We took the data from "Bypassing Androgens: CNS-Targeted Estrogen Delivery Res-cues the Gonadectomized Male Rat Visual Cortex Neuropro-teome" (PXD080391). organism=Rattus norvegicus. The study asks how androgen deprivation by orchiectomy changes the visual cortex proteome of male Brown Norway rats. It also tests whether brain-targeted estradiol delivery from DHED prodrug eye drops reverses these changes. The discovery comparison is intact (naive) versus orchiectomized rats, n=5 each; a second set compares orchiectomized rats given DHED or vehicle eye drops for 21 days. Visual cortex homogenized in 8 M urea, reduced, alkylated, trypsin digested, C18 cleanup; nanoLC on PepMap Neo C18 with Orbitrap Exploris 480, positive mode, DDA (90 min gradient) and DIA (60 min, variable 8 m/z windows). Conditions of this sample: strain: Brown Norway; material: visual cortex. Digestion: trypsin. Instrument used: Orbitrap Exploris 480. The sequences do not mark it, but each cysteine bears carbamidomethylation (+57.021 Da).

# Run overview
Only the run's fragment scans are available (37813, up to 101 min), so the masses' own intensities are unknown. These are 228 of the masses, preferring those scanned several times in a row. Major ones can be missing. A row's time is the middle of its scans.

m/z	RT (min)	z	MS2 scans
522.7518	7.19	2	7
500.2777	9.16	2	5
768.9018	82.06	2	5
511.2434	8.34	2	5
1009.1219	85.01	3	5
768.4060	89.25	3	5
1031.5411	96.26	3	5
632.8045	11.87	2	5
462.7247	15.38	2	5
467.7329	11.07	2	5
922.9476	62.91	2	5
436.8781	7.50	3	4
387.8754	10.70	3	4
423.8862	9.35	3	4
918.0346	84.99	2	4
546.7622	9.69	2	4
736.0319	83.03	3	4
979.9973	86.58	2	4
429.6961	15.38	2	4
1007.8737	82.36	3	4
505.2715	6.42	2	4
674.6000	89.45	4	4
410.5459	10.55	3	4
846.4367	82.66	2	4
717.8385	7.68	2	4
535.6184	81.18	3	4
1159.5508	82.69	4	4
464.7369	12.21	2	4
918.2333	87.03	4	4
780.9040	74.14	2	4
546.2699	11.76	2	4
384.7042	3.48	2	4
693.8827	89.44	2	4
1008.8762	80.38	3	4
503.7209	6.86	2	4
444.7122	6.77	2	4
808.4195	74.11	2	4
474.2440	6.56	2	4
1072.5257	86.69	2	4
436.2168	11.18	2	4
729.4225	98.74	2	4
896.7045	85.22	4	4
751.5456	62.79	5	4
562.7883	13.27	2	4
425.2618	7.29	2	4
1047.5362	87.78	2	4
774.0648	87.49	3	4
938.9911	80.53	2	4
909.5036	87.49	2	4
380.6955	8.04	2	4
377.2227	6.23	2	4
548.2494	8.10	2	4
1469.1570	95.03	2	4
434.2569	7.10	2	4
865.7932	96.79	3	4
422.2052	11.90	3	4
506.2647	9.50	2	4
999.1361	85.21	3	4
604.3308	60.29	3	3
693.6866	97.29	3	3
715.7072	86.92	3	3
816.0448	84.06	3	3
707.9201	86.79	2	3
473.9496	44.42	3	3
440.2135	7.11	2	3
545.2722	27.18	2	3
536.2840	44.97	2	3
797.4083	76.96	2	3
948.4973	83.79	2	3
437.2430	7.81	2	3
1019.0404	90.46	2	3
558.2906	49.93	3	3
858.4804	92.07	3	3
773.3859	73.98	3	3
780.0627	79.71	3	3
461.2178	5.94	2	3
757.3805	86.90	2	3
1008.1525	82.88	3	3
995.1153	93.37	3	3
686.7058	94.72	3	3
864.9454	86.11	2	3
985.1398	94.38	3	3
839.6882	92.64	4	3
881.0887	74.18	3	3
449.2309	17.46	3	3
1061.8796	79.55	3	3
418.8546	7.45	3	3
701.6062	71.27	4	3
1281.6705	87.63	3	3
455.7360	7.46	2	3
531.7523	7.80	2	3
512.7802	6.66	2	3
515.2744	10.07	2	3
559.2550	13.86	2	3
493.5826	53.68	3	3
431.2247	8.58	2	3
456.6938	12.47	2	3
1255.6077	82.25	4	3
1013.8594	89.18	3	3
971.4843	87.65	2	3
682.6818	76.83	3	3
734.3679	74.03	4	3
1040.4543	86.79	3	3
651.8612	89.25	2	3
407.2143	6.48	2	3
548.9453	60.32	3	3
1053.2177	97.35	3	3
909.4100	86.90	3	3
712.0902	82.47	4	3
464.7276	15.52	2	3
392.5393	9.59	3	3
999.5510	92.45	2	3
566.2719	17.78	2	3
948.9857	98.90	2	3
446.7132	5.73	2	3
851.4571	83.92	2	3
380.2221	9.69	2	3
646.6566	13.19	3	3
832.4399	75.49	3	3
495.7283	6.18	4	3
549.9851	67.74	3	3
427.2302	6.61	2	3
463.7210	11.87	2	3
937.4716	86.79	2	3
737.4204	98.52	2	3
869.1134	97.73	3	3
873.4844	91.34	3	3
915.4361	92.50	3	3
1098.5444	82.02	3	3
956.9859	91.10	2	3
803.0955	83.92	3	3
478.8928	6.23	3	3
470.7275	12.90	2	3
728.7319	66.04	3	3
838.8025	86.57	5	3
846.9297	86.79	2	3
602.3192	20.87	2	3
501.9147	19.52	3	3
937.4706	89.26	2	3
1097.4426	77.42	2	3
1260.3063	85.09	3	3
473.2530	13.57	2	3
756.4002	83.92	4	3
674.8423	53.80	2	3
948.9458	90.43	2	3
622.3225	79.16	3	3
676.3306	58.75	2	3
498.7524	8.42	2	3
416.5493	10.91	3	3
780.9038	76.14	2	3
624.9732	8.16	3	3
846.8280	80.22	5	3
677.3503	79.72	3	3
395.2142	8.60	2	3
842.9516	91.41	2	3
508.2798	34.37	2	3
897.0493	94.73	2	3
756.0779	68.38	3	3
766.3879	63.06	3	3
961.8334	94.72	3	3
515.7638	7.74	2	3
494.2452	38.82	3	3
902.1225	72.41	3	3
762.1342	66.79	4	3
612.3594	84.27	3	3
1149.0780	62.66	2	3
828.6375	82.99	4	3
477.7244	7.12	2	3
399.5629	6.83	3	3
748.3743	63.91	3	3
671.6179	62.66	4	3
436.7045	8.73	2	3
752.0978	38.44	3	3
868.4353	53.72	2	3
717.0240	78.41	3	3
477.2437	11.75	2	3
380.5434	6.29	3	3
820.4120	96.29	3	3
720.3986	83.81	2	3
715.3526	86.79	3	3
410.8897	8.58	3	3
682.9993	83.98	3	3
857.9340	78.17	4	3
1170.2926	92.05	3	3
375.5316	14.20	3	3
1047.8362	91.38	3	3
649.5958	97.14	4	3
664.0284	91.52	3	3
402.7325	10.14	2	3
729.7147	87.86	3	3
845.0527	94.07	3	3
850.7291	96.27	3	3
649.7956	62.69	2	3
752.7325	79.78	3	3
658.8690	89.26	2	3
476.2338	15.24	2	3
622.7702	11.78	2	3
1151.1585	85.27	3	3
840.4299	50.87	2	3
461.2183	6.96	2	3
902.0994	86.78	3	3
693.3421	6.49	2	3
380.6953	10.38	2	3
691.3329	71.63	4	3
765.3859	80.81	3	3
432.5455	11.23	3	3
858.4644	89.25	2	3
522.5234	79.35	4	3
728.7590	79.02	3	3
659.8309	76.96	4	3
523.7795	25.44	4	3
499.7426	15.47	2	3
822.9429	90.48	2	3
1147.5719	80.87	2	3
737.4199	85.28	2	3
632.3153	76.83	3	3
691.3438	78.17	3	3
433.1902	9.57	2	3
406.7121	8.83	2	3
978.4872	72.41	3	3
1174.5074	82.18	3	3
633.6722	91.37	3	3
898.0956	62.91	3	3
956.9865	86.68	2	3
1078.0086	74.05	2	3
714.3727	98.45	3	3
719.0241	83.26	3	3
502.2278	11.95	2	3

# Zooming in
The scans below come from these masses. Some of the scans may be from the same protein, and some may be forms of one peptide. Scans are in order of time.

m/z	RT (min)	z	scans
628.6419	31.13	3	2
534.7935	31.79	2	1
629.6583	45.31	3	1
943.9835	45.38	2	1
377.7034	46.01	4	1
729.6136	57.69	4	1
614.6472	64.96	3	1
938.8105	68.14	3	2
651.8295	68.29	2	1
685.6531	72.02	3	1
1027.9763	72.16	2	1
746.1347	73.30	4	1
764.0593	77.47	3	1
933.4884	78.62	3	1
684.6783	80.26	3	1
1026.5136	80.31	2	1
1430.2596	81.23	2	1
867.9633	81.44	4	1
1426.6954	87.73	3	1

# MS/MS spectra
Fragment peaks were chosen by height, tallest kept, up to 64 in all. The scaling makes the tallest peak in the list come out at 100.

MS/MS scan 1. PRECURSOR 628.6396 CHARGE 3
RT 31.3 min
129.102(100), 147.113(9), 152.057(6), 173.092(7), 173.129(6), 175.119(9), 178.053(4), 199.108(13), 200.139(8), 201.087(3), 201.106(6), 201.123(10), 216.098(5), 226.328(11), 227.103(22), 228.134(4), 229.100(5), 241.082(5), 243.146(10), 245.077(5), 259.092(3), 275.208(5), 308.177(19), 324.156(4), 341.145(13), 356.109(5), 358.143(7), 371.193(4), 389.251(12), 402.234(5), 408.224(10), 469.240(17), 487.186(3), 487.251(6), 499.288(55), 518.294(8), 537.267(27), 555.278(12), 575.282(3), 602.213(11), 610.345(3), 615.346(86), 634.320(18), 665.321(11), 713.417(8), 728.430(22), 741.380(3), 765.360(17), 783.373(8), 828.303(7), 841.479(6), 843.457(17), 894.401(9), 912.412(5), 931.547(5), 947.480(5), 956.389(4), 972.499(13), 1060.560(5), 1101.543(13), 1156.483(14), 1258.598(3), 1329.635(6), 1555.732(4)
Candidate sequences:
- EAKPEPMEEDLPENKK - 99%
Fragment ions:
y1-H2O+	129.102
y5+	615.346
b5-H2O+	537.267
internal-PE	227.103
y6+	728.430
y5++	308.177
b6-H2O+	634.320
b7-H2O+	765.360
internal-PENK	469.240
y7+	843.457
b10+	1156.483
internal-PE-CO	199.108
internal-PEN	341.145
y8+	972.499
y9+	1101.543
b5+	555.278
y3+	389.251
y11++	665.321
internal-PMEED	602.213
b4-H2O+	408.224
internal-NK	243.146
y1+	147.113
b8-H2O+	894.401
internal-AK	200.139
y4+	518.294
b7+	783.373
internal-EPM	358.143
a2+	173.092
y11+	1329.635
internal-PM-CO	201.106
y2+	275.208
internal-ED	245.077
internal-PM	229.100
b8+	912.412
internal-EE-H2O	241.082
y13+	1555.732
internal-PEP	324.156
internal-EE	259.092
internal-EPME	487.186
b2+	201.087

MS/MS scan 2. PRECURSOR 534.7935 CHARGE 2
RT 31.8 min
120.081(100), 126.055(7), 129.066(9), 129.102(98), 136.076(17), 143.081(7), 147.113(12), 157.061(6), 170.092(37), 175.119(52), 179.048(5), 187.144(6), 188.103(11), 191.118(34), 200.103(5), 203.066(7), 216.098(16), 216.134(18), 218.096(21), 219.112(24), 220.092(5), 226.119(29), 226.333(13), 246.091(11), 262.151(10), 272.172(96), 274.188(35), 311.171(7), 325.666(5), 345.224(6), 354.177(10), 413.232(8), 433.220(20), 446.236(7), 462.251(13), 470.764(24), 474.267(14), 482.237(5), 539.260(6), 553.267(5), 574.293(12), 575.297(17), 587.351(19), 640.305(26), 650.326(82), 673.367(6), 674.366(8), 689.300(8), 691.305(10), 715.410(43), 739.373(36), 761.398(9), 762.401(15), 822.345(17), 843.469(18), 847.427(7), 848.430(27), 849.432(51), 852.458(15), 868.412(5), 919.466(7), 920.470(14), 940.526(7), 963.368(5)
Candidate sequences:
- GAPQQIEVAR - 99%
Fragment ions:
y1+	175.119
y6+	715.410
b3+	226.119
y8++	470.764
y5+	587.351
y7+	843.469
y4+	474.267
y8-NH3++	462.251
b4+	354.177
b2+	129.066
y7-H2O++	413.232
y8+	940.526
y3+	345.224
b5+	482.237
Apparently also in the isolation window: FASSVQGDVR, charge 2, m/z 533.27; its peaks: b2+ 219.112, y2+ 274.188, y4+ 446.236, y5+ 574.293, y6+ 673.367, y8+ 847.427

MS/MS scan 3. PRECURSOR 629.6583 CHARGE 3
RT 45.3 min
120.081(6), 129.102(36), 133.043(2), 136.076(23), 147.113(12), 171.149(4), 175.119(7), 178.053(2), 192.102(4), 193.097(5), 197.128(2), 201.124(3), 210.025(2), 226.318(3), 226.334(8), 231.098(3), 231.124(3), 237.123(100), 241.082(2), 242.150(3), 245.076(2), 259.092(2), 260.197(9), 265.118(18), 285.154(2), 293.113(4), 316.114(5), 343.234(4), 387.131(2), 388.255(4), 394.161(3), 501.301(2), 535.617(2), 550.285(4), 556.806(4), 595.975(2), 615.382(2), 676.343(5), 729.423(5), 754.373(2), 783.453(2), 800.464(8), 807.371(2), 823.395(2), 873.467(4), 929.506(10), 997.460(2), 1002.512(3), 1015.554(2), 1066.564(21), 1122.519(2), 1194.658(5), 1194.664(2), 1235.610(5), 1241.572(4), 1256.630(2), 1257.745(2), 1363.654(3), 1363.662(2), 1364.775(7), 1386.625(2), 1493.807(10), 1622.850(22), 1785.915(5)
Candidate sequences:
- TYEEGLKHEANNLQLK - 99%
Fragment ions:
a2+	237.123
y1-H2O+	129.102
immonium Y	136.076
y14+	1622.850
y9+	1066.564
b2+	265.118
y1+	147.113
y8+	929.506
y13+	1493.807
y2+	260.197
y7+	800.464
y12+	1364.775
y10+	1194.658
internal-EEG	316.114
y6+	729.423
y15+	1785.915
y3+	388.255
internal-YE	293.113
b3+	394.161
internal-EE-CO	231.098
internal-LQ	242.150
y5+	615.382
internal-EE-H2O	241.082
y15+++	595.975
b12+	1386.625
internal-EE	259.092

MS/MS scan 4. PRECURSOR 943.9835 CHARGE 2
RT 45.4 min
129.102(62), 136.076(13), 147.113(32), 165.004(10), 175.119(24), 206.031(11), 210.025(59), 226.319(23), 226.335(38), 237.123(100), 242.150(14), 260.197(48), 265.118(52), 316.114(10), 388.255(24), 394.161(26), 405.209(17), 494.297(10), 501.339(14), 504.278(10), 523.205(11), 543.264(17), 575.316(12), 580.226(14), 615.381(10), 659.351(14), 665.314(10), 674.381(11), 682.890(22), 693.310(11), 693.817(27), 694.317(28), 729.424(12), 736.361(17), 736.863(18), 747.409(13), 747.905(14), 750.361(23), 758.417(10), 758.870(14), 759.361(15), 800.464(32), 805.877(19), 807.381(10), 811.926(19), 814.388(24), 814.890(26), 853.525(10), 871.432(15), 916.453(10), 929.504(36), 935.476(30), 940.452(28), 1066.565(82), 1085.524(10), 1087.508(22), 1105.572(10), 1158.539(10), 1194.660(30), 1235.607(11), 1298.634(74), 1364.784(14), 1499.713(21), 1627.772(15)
Same neutral mass as scan 3, in a different charge state and at about the same time. Shared peaks include that scan's y2+, y3+, y5+, y6+, y7+, y8+, y9+ and y10+.
Candidate sequences:
- TYEEGLKHEANNLQLK - 99%
Fragment ions:
a2+	237.123
y9+	1066.565
y1-H2O+	129.102
b2+	265.118
y2+	260.197
y8+	929.504
y1+	147.113
y7+	800.464
y10+	1194.660
p-NH3++	935.476
b8-H2O+	940.452
b12++ M+1	694.317
b12++	693.817
b14++ M+1	814.890
b3+	394.161
b14++	814.388
y3+	388.255
b13++	750.361
y12++	682.890
b9+	1087.508
b13+	1499.713
b14-NH3++	805.877
y14++	811.926
b14+	1627.772
y4+	501.339
internal-LQ	242.150
b5+	580.226
y13++ M+1	747.905
immonium Y	136.076
y13++	747.409
y6+	729.424
b6+	693.310
b4+	523.205
y5+	615.381
b10+	1158.539
internal-EEG	316.114
a6+	665.314

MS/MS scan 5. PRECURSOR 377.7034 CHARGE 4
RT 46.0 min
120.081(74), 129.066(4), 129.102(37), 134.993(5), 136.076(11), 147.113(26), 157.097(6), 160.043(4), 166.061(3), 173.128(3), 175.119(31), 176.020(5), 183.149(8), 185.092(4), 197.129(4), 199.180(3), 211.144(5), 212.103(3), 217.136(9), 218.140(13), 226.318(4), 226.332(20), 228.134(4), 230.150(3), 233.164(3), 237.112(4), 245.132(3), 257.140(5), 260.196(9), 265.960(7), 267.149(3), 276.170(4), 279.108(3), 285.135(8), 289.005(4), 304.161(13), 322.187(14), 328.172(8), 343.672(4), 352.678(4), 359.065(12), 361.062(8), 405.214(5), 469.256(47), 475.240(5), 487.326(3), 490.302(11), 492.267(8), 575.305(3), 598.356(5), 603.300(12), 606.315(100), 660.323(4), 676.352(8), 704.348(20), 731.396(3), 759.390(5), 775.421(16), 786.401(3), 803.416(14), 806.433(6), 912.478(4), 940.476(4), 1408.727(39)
Candidate sequences:
- VGNRFQTVHFFR - 99%
Fragment ions:
y4+	606.315
immonium F	120.081
y3+	469.256
y11+	1408.727
a2+	129.102
y1+	175.119
a7+	775.421
b7+	803.416
y2+	322.187
y10++	676.352
internal-GNR	328.172
internal-HF	285.135
y6+	806.433
b2+	157.097
internal-GNRF	475.240
internal-HF-CO	257.140

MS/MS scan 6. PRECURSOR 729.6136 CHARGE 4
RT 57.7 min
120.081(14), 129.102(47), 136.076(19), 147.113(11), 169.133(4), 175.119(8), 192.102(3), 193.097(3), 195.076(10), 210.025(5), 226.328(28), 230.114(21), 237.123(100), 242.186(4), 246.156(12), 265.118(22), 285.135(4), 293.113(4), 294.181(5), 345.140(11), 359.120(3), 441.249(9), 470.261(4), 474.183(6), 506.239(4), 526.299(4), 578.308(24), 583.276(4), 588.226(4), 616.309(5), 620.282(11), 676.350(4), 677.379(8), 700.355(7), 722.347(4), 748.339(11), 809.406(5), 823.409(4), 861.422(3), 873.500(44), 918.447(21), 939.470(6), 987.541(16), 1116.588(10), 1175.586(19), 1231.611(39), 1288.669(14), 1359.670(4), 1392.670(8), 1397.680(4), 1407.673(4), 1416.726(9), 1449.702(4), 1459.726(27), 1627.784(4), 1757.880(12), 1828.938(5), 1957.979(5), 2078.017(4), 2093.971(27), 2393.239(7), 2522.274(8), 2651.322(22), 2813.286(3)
Against scan 3, this peptide measures about 1028.47 Da heavier. Shared peaks include scan 3's b2+. Moved by the same mass: that scan's y1+ to 1175.586 (y10+ here), y2+ to 1288.669 (y11+ here), y3+ to 1416.726 (y12+ here), y6+ to 1757.880 (y15+ here), y7+ to 1828.938 (y16+ here).
Candidate sequences:
- TYEEGLKHEANNLQLKEGLQNMEAR - 99%
Fragment ions:
a2+	237.123
b2+	265.118
y23+	2651.322
y8+	918.447
y10+	1175.586
immonium Y	136.076
y11+	1288.669
y15+	1757.880
y2+	246.156
y6+	748.339
y5+	620.282
y12+	1416.726
y1+	175.119
y22+	2522.274
y12-NH3++	700.355
y21+	2393.239
y16+	1828.938
y17+	1957.979
y4+	506.239
internal-LK	242.186
internal-YE	293.113
b14+	1627.784
y18-NH3+	2078.017
y7+	861.422

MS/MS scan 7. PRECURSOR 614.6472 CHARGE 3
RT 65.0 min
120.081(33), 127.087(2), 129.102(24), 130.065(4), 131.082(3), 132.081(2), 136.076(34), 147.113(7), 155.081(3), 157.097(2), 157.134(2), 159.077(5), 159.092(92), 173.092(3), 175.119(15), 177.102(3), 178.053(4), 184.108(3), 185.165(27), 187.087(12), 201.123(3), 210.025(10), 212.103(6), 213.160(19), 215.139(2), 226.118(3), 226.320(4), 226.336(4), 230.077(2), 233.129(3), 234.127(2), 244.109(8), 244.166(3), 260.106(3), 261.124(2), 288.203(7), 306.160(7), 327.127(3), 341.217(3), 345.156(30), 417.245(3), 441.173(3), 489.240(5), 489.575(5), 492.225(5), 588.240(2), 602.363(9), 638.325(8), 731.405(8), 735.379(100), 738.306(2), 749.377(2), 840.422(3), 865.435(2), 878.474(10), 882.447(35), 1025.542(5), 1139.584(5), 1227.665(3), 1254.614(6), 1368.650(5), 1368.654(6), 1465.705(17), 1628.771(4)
Candidate sequences:
- VLYPNDNFFEGKELR selected as M+1 - 90%
Fragment ions:
immonium Y	136.076
immonium F	120.081
a2+	185.165
b2+	213.160
y12+	1465.705
y1+	175.119
y7+	878.474
y5+	602.363
y6+	731.405
y2+	288.203
y10+	1254.614
y11+	1368.654
y9+	1139.584
y8+	1025.542
y12+++ M+1	489.575
y12+++	489.240
y13+	1628.771
y3+	417.245
internal-PNDN	441.173
internal-PNDNF	588.240
Apparently also in the isolation window: TGWFPSNYVR, charge 2, m/z 613.80; its peaks: b2+ 159.077, b3+ 345.156, b4+ 492.225, y5+ 638.325, y6+ 735.379, y7+ 882.447

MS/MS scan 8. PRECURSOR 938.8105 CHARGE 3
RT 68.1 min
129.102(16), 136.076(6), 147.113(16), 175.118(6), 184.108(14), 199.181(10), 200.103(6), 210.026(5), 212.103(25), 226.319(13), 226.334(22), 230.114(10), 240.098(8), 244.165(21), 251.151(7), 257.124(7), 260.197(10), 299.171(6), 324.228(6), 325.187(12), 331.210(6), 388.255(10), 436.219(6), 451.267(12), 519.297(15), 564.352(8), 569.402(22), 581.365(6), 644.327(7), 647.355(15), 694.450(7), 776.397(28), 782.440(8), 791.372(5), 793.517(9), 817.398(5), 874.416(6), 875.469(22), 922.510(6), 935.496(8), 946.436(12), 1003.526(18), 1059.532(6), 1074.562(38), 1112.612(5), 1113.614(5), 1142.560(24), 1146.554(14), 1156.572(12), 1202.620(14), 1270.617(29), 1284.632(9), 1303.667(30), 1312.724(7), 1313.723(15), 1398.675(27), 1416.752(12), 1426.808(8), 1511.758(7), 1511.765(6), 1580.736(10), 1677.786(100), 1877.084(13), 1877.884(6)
Candidate sequences:
- NPSTNFREPVQQLTQAQVEQMQLK - 99%
Fragment ions:
y9+	1074.562
y11+	1303.667
b11+	1270.617
y6+	776.397
b12+	1398.675
b2+	212.103
b10+	1142.560
y7+	875.469
y8+	1003.526
y1-H2O+	129.102
y1+	147.113
y5+	647.355
y4+	519.297
y10+	1202.620
a2+	184.108
b8+	946.436
internal-PVQ	325.187
y12+	1416.752
y2+	260.197
internal-TQ	230.114
y3+	388.255
internal-QQ	257.124
b13+	1511.758
internal-QA	200.103
internal-AQV	299.171
b7+	817.398
Apparently also in the isolation window: LSPPYSSPQEFAQDVGR, charge 2, m/z 939.45; its peaks: y1+ 175.118, y3+ 331.210, y10+ 1146.554, y14+ 1580.736, y15+ 1677.786

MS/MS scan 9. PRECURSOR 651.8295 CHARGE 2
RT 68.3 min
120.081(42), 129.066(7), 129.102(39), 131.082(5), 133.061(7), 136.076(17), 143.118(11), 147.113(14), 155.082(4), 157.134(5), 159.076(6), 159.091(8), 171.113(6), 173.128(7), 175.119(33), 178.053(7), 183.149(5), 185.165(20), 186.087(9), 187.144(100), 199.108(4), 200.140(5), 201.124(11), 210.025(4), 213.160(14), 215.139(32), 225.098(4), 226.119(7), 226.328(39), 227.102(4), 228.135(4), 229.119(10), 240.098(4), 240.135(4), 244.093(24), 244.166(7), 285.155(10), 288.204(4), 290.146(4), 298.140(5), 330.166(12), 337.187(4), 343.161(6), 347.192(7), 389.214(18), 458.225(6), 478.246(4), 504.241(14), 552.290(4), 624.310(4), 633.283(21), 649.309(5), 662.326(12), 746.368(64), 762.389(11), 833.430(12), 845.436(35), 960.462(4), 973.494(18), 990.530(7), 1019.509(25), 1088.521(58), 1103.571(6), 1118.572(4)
Candidate sequences:
- TLDQVLEDVDR - 99%
Fragment ions:
a2+	187.144
y6+	746.368
y9+	1088.521
y7+	845.436
y1+	175.119
b2+	215.139
internal-DQ	244.093
y5+	633.283
internal-VL-CO	185.165
y8+	973.494
y3+	389.214
y4+	504.241
internal-VL	213.160
b3+	330.166
internal-LD-CO	201.124
internal-LD	229.119
internal-DQV	343.161
b4+	458.225
internal-QV-CO	200.140
y8-H2O++	478.246
internal-QV	228.135
y2+	290.146
Apparently also in the isolation window: NAVWALSNLCR, charge 2, m/z 652.33; its peaks: b2+ 186.087, b3+ 285.155, y5+ 649.309, y6+ 762.389, y7+ 833.430, y8+ 1019.509, y9+ 1118.572

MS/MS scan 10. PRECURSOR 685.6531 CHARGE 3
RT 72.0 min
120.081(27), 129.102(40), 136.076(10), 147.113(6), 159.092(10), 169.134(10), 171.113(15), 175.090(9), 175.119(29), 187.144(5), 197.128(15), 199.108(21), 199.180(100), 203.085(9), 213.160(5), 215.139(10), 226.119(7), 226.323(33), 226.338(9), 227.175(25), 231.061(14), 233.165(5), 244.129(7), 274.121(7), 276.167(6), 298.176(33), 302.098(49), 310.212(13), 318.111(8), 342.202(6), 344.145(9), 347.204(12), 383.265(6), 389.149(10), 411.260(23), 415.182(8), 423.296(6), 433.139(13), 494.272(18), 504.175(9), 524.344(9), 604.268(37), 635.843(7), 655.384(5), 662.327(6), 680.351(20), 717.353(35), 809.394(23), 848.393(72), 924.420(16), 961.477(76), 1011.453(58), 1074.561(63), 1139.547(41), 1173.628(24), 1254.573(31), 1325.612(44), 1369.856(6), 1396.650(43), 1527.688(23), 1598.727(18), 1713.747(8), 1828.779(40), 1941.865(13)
Candidate sequences:
- LLDDAMAADKSDEWFATR - 99%
Fragment ions:
a2+	199.180
y8+	1011.453
internal-DDA	302.098
y11+	1325.612
y12+	1396.650
y9+	1139.547
y16+	1828.779
y10+	1254.573
y1+	175.119
immonium F	120.081
b2+	227.175
y13+	1527.688
y6+	809.394
y5+	680.351
y14+	1598.727
y4+	494.272
y7+	924.420
internal-DD	231.061
y17+	1941.865
internal-DDAM	433.139
y3+	347.204
internal-DAMA	389.149
immonium W	159.092
internal-LDD	344.145
internal-AM-CO	175.090
internal-AM	203.085
internal-LDDA	415.182
y15+	1713.747
internal-DAM	318.111
internal-AMA	274.121
internal-DK	244.129
y2+	276.167
b3+	342.202
Apparently also in the isolation window: TPVLLMLGQEDR, charge 2, m/z 686.37; its peaks: b2+ 199.108, b3+ 298.176, b4+ 411.260, b5+ 524.344, y5+ 604.268, b6+ 655.384, y6+ 717.353, y7+ 848.393, y8+ 961.477, y9+ 1074.561, y10+ 1173.628

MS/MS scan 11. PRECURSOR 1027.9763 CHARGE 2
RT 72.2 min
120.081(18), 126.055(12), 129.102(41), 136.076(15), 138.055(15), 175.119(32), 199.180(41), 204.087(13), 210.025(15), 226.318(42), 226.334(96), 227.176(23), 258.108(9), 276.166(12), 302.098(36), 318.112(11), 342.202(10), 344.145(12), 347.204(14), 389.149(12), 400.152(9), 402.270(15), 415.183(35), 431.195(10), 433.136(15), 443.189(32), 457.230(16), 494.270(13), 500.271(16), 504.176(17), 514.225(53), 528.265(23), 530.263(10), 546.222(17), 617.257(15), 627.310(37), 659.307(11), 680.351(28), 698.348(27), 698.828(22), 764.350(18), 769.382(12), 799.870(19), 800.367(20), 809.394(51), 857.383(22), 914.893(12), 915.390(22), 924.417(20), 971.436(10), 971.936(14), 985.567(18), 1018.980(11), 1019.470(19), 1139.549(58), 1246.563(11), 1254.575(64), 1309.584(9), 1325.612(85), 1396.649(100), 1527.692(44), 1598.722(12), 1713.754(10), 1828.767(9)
The same neutral mass as scan 10, in a different charge state and at about the same time. Recurring here: scan 10's y9+, y10+, y11+, y12+, y13+, y14+, y15+ and y16+.
Candidate sequences:
- LLDDAMAADKSDEWFATR - 99%
Fragment ions:
y12+	1396.649
y11+	1325.612
y10+	1254.575
y9+	1139.549
y6+	809.394
y13+	1527.692
a2+	199.180
internal-DDA	302.098
internal-LDDA	415.183
y1+	175.119
y5+	680.351
b5+	528.265
b2+	227.176
y12++	698.828
y15++	857.383
y16++ M+1	915.390
y14++ M+1	800.367
y7+	924.417
p-NH3++	1019.470
y14++	799.870
immonium F	120.081
y13++	764.350
b4+	457.230
a5+	500.271
internal-DDAM	433.136
y3+	347.204
y17++ M+1	971.936
y4+	494.270
internal-DAMA	389.149
internal-LDD	344.145
y2+	276.166
y14+	1598.722
y16++	914.893
internal-DAM	318.112
p-H2O++	1018.980
b12+	1246.563
b6+	659.307
y17++	971.436
y15+	1713.754
b3+	342.202
y16+	1828.767
internal-AAD	258.108

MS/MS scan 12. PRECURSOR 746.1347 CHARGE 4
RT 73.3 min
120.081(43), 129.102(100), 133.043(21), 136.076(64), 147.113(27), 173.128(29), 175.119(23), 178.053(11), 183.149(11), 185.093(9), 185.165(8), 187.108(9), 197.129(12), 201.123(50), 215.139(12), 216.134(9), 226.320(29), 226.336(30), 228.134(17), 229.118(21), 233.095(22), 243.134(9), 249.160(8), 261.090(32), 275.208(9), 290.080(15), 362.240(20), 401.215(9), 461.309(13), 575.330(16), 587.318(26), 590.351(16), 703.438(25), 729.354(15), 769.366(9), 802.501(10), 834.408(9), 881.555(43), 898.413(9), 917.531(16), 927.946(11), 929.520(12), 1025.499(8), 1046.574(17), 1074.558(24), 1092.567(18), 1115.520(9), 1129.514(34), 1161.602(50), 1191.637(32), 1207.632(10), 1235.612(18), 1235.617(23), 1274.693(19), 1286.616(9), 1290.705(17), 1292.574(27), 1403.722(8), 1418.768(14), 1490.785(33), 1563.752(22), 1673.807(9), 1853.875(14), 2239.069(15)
Candidate sequences:
- EVVKHPSVESVVQCEIDEDVIEVSKK - 99%
Fragment ions:
y1-H2O+	129.102
a2+	201.123
y10+	1161.602
b11+	1191.637
y1+	147.113
b11-H2O++	587.318
y6+	703.438
b10-H2O+	1074.558
y13+	1563.752
b2+	229.118
immonium C(cam)	133.043
y3+	362.240
y11+	1274.693
b10+	1092.567
b12+	1290.705
y9+	1046.574
y8+	917.531
b5-H2O+	575.330
y5+	590.351
b13+	1418.768
y4+	461.309
y7+	802.501
y2+	275.208
y14-H2O+	1673.807
y12+	1403.722

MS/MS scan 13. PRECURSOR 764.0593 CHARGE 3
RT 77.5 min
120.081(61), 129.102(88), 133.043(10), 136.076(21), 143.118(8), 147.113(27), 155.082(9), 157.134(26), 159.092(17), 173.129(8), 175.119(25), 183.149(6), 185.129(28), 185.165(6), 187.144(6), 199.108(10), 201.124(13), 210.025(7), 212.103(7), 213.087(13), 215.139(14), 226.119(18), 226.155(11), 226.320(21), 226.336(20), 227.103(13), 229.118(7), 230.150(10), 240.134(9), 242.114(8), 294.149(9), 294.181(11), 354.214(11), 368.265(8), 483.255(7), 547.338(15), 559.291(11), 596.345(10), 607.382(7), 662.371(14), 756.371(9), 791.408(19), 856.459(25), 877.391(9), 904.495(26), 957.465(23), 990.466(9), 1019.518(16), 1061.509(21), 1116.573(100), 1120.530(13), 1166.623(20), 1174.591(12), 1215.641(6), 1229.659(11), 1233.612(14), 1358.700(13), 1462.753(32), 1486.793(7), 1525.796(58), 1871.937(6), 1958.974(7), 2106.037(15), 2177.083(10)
Candidate sequences:
- IAFSCPQKELPDLEDLMKR - 99%
Fragment ions:
y9+	1116.573
immonium F	120.081
b2+	185.129
a2+	157.134
y7+	904.495
y14++	856.459
y1+	175.119
b9+	1061.509
y6+	791.408
internal-PQ	226.119
y8+	1019.518
y4+	547.338
y17+	2106.037
y5+	662.371
y11+	1358.700
internal-PD	213.087
internal-DL-CO	201.124
b10+	1174.591
internal-PQK	354.214
y10+	1229.659
immonium C(cam)	133.043
y18+	2177.083
internal-PQKEL	596.345
internal-PQKE	483.255
y12+	1486.793
internal-DL	229.118
y16+	1958.974
y15+	1871.937

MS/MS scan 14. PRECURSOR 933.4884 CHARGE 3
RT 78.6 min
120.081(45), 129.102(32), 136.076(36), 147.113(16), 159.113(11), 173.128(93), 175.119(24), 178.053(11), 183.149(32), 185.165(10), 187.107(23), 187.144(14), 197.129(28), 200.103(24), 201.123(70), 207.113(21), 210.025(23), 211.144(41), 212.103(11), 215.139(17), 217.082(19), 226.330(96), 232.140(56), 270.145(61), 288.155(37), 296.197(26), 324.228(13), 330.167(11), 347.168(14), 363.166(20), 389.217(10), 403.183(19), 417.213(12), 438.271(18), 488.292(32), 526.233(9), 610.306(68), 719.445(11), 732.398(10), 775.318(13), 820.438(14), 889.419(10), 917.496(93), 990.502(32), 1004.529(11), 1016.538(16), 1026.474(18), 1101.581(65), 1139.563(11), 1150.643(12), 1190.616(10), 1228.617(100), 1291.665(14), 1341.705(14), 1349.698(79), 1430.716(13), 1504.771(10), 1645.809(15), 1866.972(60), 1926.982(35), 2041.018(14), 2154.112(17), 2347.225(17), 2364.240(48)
Candidate sequences:
- SLSFPILNPALSQSNQPSPPLPGSHGR - 99%
Fragment ions:
a2+	173.128
y9+	917.496
b2+	201.123
y6+	610.306
y11+	1101.581
b3-H2O+	270.145
y2+	232.140
y23+	2364.240
immonium F	120.081
internal-PI	211.144
b3+	288.155
y19+	1926.982
internal-PI-CO	183.149
y1+	175.119
internal-PILN	438.271
y23-NH3+	2347.225
y21+	2154.112
y16+	1645.809
y20+	2041.018
y8+	820.438
internal-PIL	324.228
y14+	1430.716
b4-H2O+	417.213
internal-NP	212.103
y10+	1004.529

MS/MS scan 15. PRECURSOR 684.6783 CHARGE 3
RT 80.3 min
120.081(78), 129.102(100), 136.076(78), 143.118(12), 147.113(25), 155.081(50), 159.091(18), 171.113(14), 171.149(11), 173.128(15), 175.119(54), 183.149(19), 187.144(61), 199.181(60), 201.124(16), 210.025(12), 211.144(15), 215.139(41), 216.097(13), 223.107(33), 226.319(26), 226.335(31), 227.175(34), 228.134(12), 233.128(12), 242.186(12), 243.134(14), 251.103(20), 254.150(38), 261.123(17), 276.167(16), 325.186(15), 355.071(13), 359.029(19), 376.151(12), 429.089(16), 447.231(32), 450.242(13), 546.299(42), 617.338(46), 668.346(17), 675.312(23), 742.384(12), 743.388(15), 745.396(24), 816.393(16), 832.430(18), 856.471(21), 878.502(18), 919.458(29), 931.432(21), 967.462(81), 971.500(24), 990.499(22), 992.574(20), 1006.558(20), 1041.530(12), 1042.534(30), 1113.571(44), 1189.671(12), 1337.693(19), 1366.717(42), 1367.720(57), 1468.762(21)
Candidate sequences:
- LGNDFMGLTLASSQAVSNAR - 90%
Fragment ions:
immonium F	120.081
y1+	175.119
y6+	617.338
y5+	546.299
y4+	447.231
y9+	919.458
y7+	745.396
y10+	990.499
b9-H2O+	931.432
y8+	832.430
b2+	171.113
a2+	143.118

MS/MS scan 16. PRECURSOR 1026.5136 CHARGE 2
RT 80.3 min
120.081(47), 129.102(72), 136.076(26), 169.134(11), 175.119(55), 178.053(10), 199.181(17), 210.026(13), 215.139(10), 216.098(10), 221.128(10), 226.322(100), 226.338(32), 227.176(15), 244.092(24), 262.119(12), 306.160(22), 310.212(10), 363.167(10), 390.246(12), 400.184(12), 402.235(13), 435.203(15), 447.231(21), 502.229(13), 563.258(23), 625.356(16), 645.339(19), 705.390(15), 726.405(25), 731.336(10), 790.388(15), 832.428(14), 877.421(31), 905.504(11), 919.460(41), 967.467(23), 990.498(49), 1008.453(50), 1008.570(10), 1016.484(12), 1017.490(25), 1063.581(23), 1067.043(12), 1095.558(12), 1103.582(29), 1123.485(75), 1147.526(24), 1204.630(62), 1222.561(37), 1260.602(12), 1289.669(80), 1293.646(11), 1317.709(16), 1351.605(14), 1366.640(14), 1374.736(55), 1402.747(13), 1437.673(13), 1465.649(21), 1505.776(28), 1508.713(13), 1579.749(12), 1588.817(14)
The same neutral mass as scan 15, in a different charge state and at about the same time. Shared peaks include scan 15's y1+, y4+, y8+, y9+ and y10+.
Candidate sequences:
- LGNDFMGLTLASSQAVSNAR - 99%
Fragment ions:
y12+	1204.630
y14+	1374.736
y1+	175.119
y10+	990.498
immonium F	120.081
y9+	919.460
y11+	1103.582
y15+	1505.776
y4+	447.231
y13+	1317.709
y8+	832.428
b4+	400.184
Apparently also in the isolation window: LKEAQNTCAMLTTFNEVDMSNIQEMR, charge 3, m/z 1025.47; its peaks: y2+ 306.160, y3+ 435.203, y4+ 563.258, y6+ 790.388, y7+ 877.421, b9+ 1016.484, y9+ 1123.485, b10+ 1147.526, y10+ 1222.561, b11+ 1260.602, y11+ 1351.605, y12+ 1465.649

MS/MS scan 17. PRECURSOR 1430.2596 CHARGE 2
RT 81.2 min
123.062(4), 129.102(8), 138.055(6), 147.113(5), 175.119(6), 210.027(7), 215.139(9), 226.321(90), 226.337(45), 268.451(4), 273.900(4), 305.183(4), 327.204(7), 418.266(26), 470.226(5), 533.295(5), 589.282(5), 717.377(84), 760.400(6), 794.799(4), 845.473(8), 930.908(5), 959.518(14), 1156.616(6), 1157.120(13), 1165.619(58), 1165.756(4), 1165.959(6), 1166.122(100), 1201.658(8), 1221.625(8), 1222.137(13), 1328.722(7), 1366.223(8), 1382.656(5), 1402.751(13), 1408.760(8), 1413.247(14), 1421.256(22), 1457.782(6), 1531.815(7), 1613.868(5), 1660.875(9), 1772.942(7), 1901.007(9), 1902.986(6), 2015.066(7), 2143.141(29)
Candidate sequences:
- TLLSDPTYRELIEQLQNKPSDLGTK - 99%
Fragment ions:
y20++ M+1	1166.122
y7+	717.377
y20++	1165.619
b18+	2143.141
y4+	418.266
p-H2O++	1421.256
y9+	959.518
b21++ M+1	1222.137
y20-NH3++	1157.120
b12+	1402.751
b16+	1901.007
b2+	215.139
b21++	1221.625
y8+	845.473
y1-H2O+	129.102
y12+	1328.722
b17+	2015.066
b15+	1772.942
b13+	1531.815
y20-H2O++	1156.616
y13+	1457.782
internal-PTYREL	760.400
internal-PSDLG	470.226
y1+	147.113
y5+	533.295
y3+	305.183

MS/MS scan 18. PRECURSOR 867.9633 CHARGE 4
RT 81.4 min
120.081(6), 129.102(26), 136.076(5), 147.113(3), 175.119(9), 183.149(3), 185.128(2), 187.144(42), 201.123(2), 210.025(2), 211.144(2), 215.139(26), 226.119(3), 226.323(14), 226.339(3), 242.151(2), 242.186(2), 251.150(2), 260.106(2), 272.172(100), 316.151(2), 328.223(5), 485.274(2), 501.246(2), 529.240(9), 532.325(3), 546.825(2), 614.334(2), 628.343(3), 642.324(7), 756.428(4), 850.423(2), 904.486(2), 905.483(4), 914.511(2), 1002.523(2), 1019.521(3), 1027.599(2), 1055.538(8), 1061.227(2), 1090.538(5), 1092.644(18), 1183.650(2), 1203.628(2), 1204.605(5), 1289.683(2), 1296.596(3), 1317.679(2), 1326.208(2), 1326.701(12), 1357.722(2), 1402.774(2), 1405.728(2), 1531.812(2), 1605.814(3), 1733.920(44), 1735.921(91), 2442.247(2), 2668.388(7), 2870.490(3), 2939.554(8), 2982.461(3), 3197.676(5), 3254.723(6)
Against scan 17, the neutral mass is about 609.32 Da heavier. Shared peaks include scan 17's b2+, b12+ and b13+. Shifted by that mass: scan 17's y1+ to 756.428 (y6+ here), y3+ to 914.511 (y8+ here), y4+ to 1027.599 (y9+ here), y7+ to 1326.701 (y12+ here).
Candidate sequences:
- TLLSDPTYRELIEQLQNKPSDLGTKLQDPR - 90%
Fragment ions:
y2+	272.172
a2+	187.144
b2+	215.139
y12+	1326.701
y1+	175.119
y25+	2939.554
y28+	3254.723
b28+	3197.676
immonium Y	136.076
b3+	328.223
y6+	756.428
y16++	905.483
y5+	628.343
b12+	1402.774
internal-LS	201.123
internal-QL	242.151
internal-KL	242.186
y9+	1027.599
b21+	2442.247
b11+	1289.683
internal-LSD	316.151
internal-KLQD	485.274
b13+	1531.812
y8+	914.511

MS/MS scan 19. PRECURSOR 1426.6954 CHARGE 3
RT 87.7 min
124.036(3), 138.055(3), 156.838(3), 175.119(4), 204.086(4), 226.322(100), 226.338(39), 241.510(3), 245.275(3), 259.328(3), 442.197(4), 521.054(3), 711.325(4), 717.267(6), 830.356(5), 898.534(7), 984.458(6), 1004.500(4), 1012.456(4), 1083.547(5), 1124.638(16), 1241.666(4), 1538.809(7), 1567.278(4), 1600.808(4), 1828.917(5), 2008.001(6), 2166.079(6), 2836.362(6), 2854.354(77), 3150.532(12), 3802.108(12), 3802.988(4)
Candidate sequences:
- SQQDEEIVTVPQESPTASSVPLQSSDPTSEPEPEAVLTLR - 60%
- something unlisted - 40%
Fragment ions:
y10+	1124.638
y14+	1538.809
y8+	898.534
b6+	717.267
y20+	2166.079
y20++	1083.547
b7+	830.356
y1+	175.119
b9-H2O+	1012.456

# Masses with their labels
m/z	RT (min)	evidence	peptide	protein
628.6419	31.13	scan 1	EAKPEPMEEDLPENKK	Stip1
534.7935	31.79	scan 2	GAPQQIEVAR	Fubp3
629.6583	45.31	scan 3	TYEEGLKHEANNLQLK	Stip1
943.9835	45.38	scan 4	TYEEGLKHEANNLQLK	Stip1
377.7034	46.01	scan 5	VGNRFQTVHFFR	Glod4
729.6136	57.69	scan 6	TYEEGLKHEANNLQLKEGLQNMEAR	Stip1
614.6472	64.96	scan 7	VLYPNDNFFEGKELR selected as M+1	Pygb (or a close relative)
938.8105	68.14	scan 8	NPSTNFREPVQQLTQAQVEQMQLK	Srm
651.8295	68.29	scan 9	TLDQVLEDVDR	Mtx2
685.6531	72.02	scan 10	LLDDAMAADKSDEWFATR	Glod4
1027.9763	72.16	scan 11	LLDDAMAADKSDEWFATR	Glod4
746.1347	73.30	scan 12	EVVKHPSVESVVQCEIDEDVIEVSKK	Srm
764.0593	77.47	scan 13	IAFSCPQKELPDLEDLMKR	Glod4
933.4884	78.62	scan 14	SLSFPILNPALSQSNQPSPPLPGSHGR	Rnf214
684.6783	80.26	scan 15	LGNDFMGLTLASSQAVSNAR	Glod4
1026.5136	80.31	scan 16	LGNDFMGLTLASSQAVSNAR	Glod4
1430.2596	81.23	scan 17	TLLSDPTYRELIEQLQNKPSDLGTK	Stip1
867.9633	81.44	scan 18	TLLSDPTYRELIEQLQNKPSDLGTKLQDPR	Stip1
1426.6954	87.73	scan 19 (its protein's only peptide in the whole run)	SQQDEEIVTVPQESPTASSVPLQSSDPTSEPEPEAVLTLR (uncertain)	Nacad, if the peptide is right (rests on one peptide)

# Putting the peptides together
- Scans 1, 3, 4, 6, 17 and 18: 5 peptides of Stress-induced-phosphoprotein 1 (Stip1, O35814). These scans cover residues 94-118, 145-174 and 208-223 of its 543 residues.
- Scans 5, 10, 11, 13, 15 and 16: 4 peptides of Glyoxalase domain-containing protein 4 (Glod4, Q5I0D1). These scans cover residues 13-24, 82-101, 202-220 and 274-291 of its 298 residues.
- Scans 8 and 12: 2 peptides of Spermidine synthase (Srm, M0RCX8). These scans cover residues 110-135 and 254-277 of its 321 residues.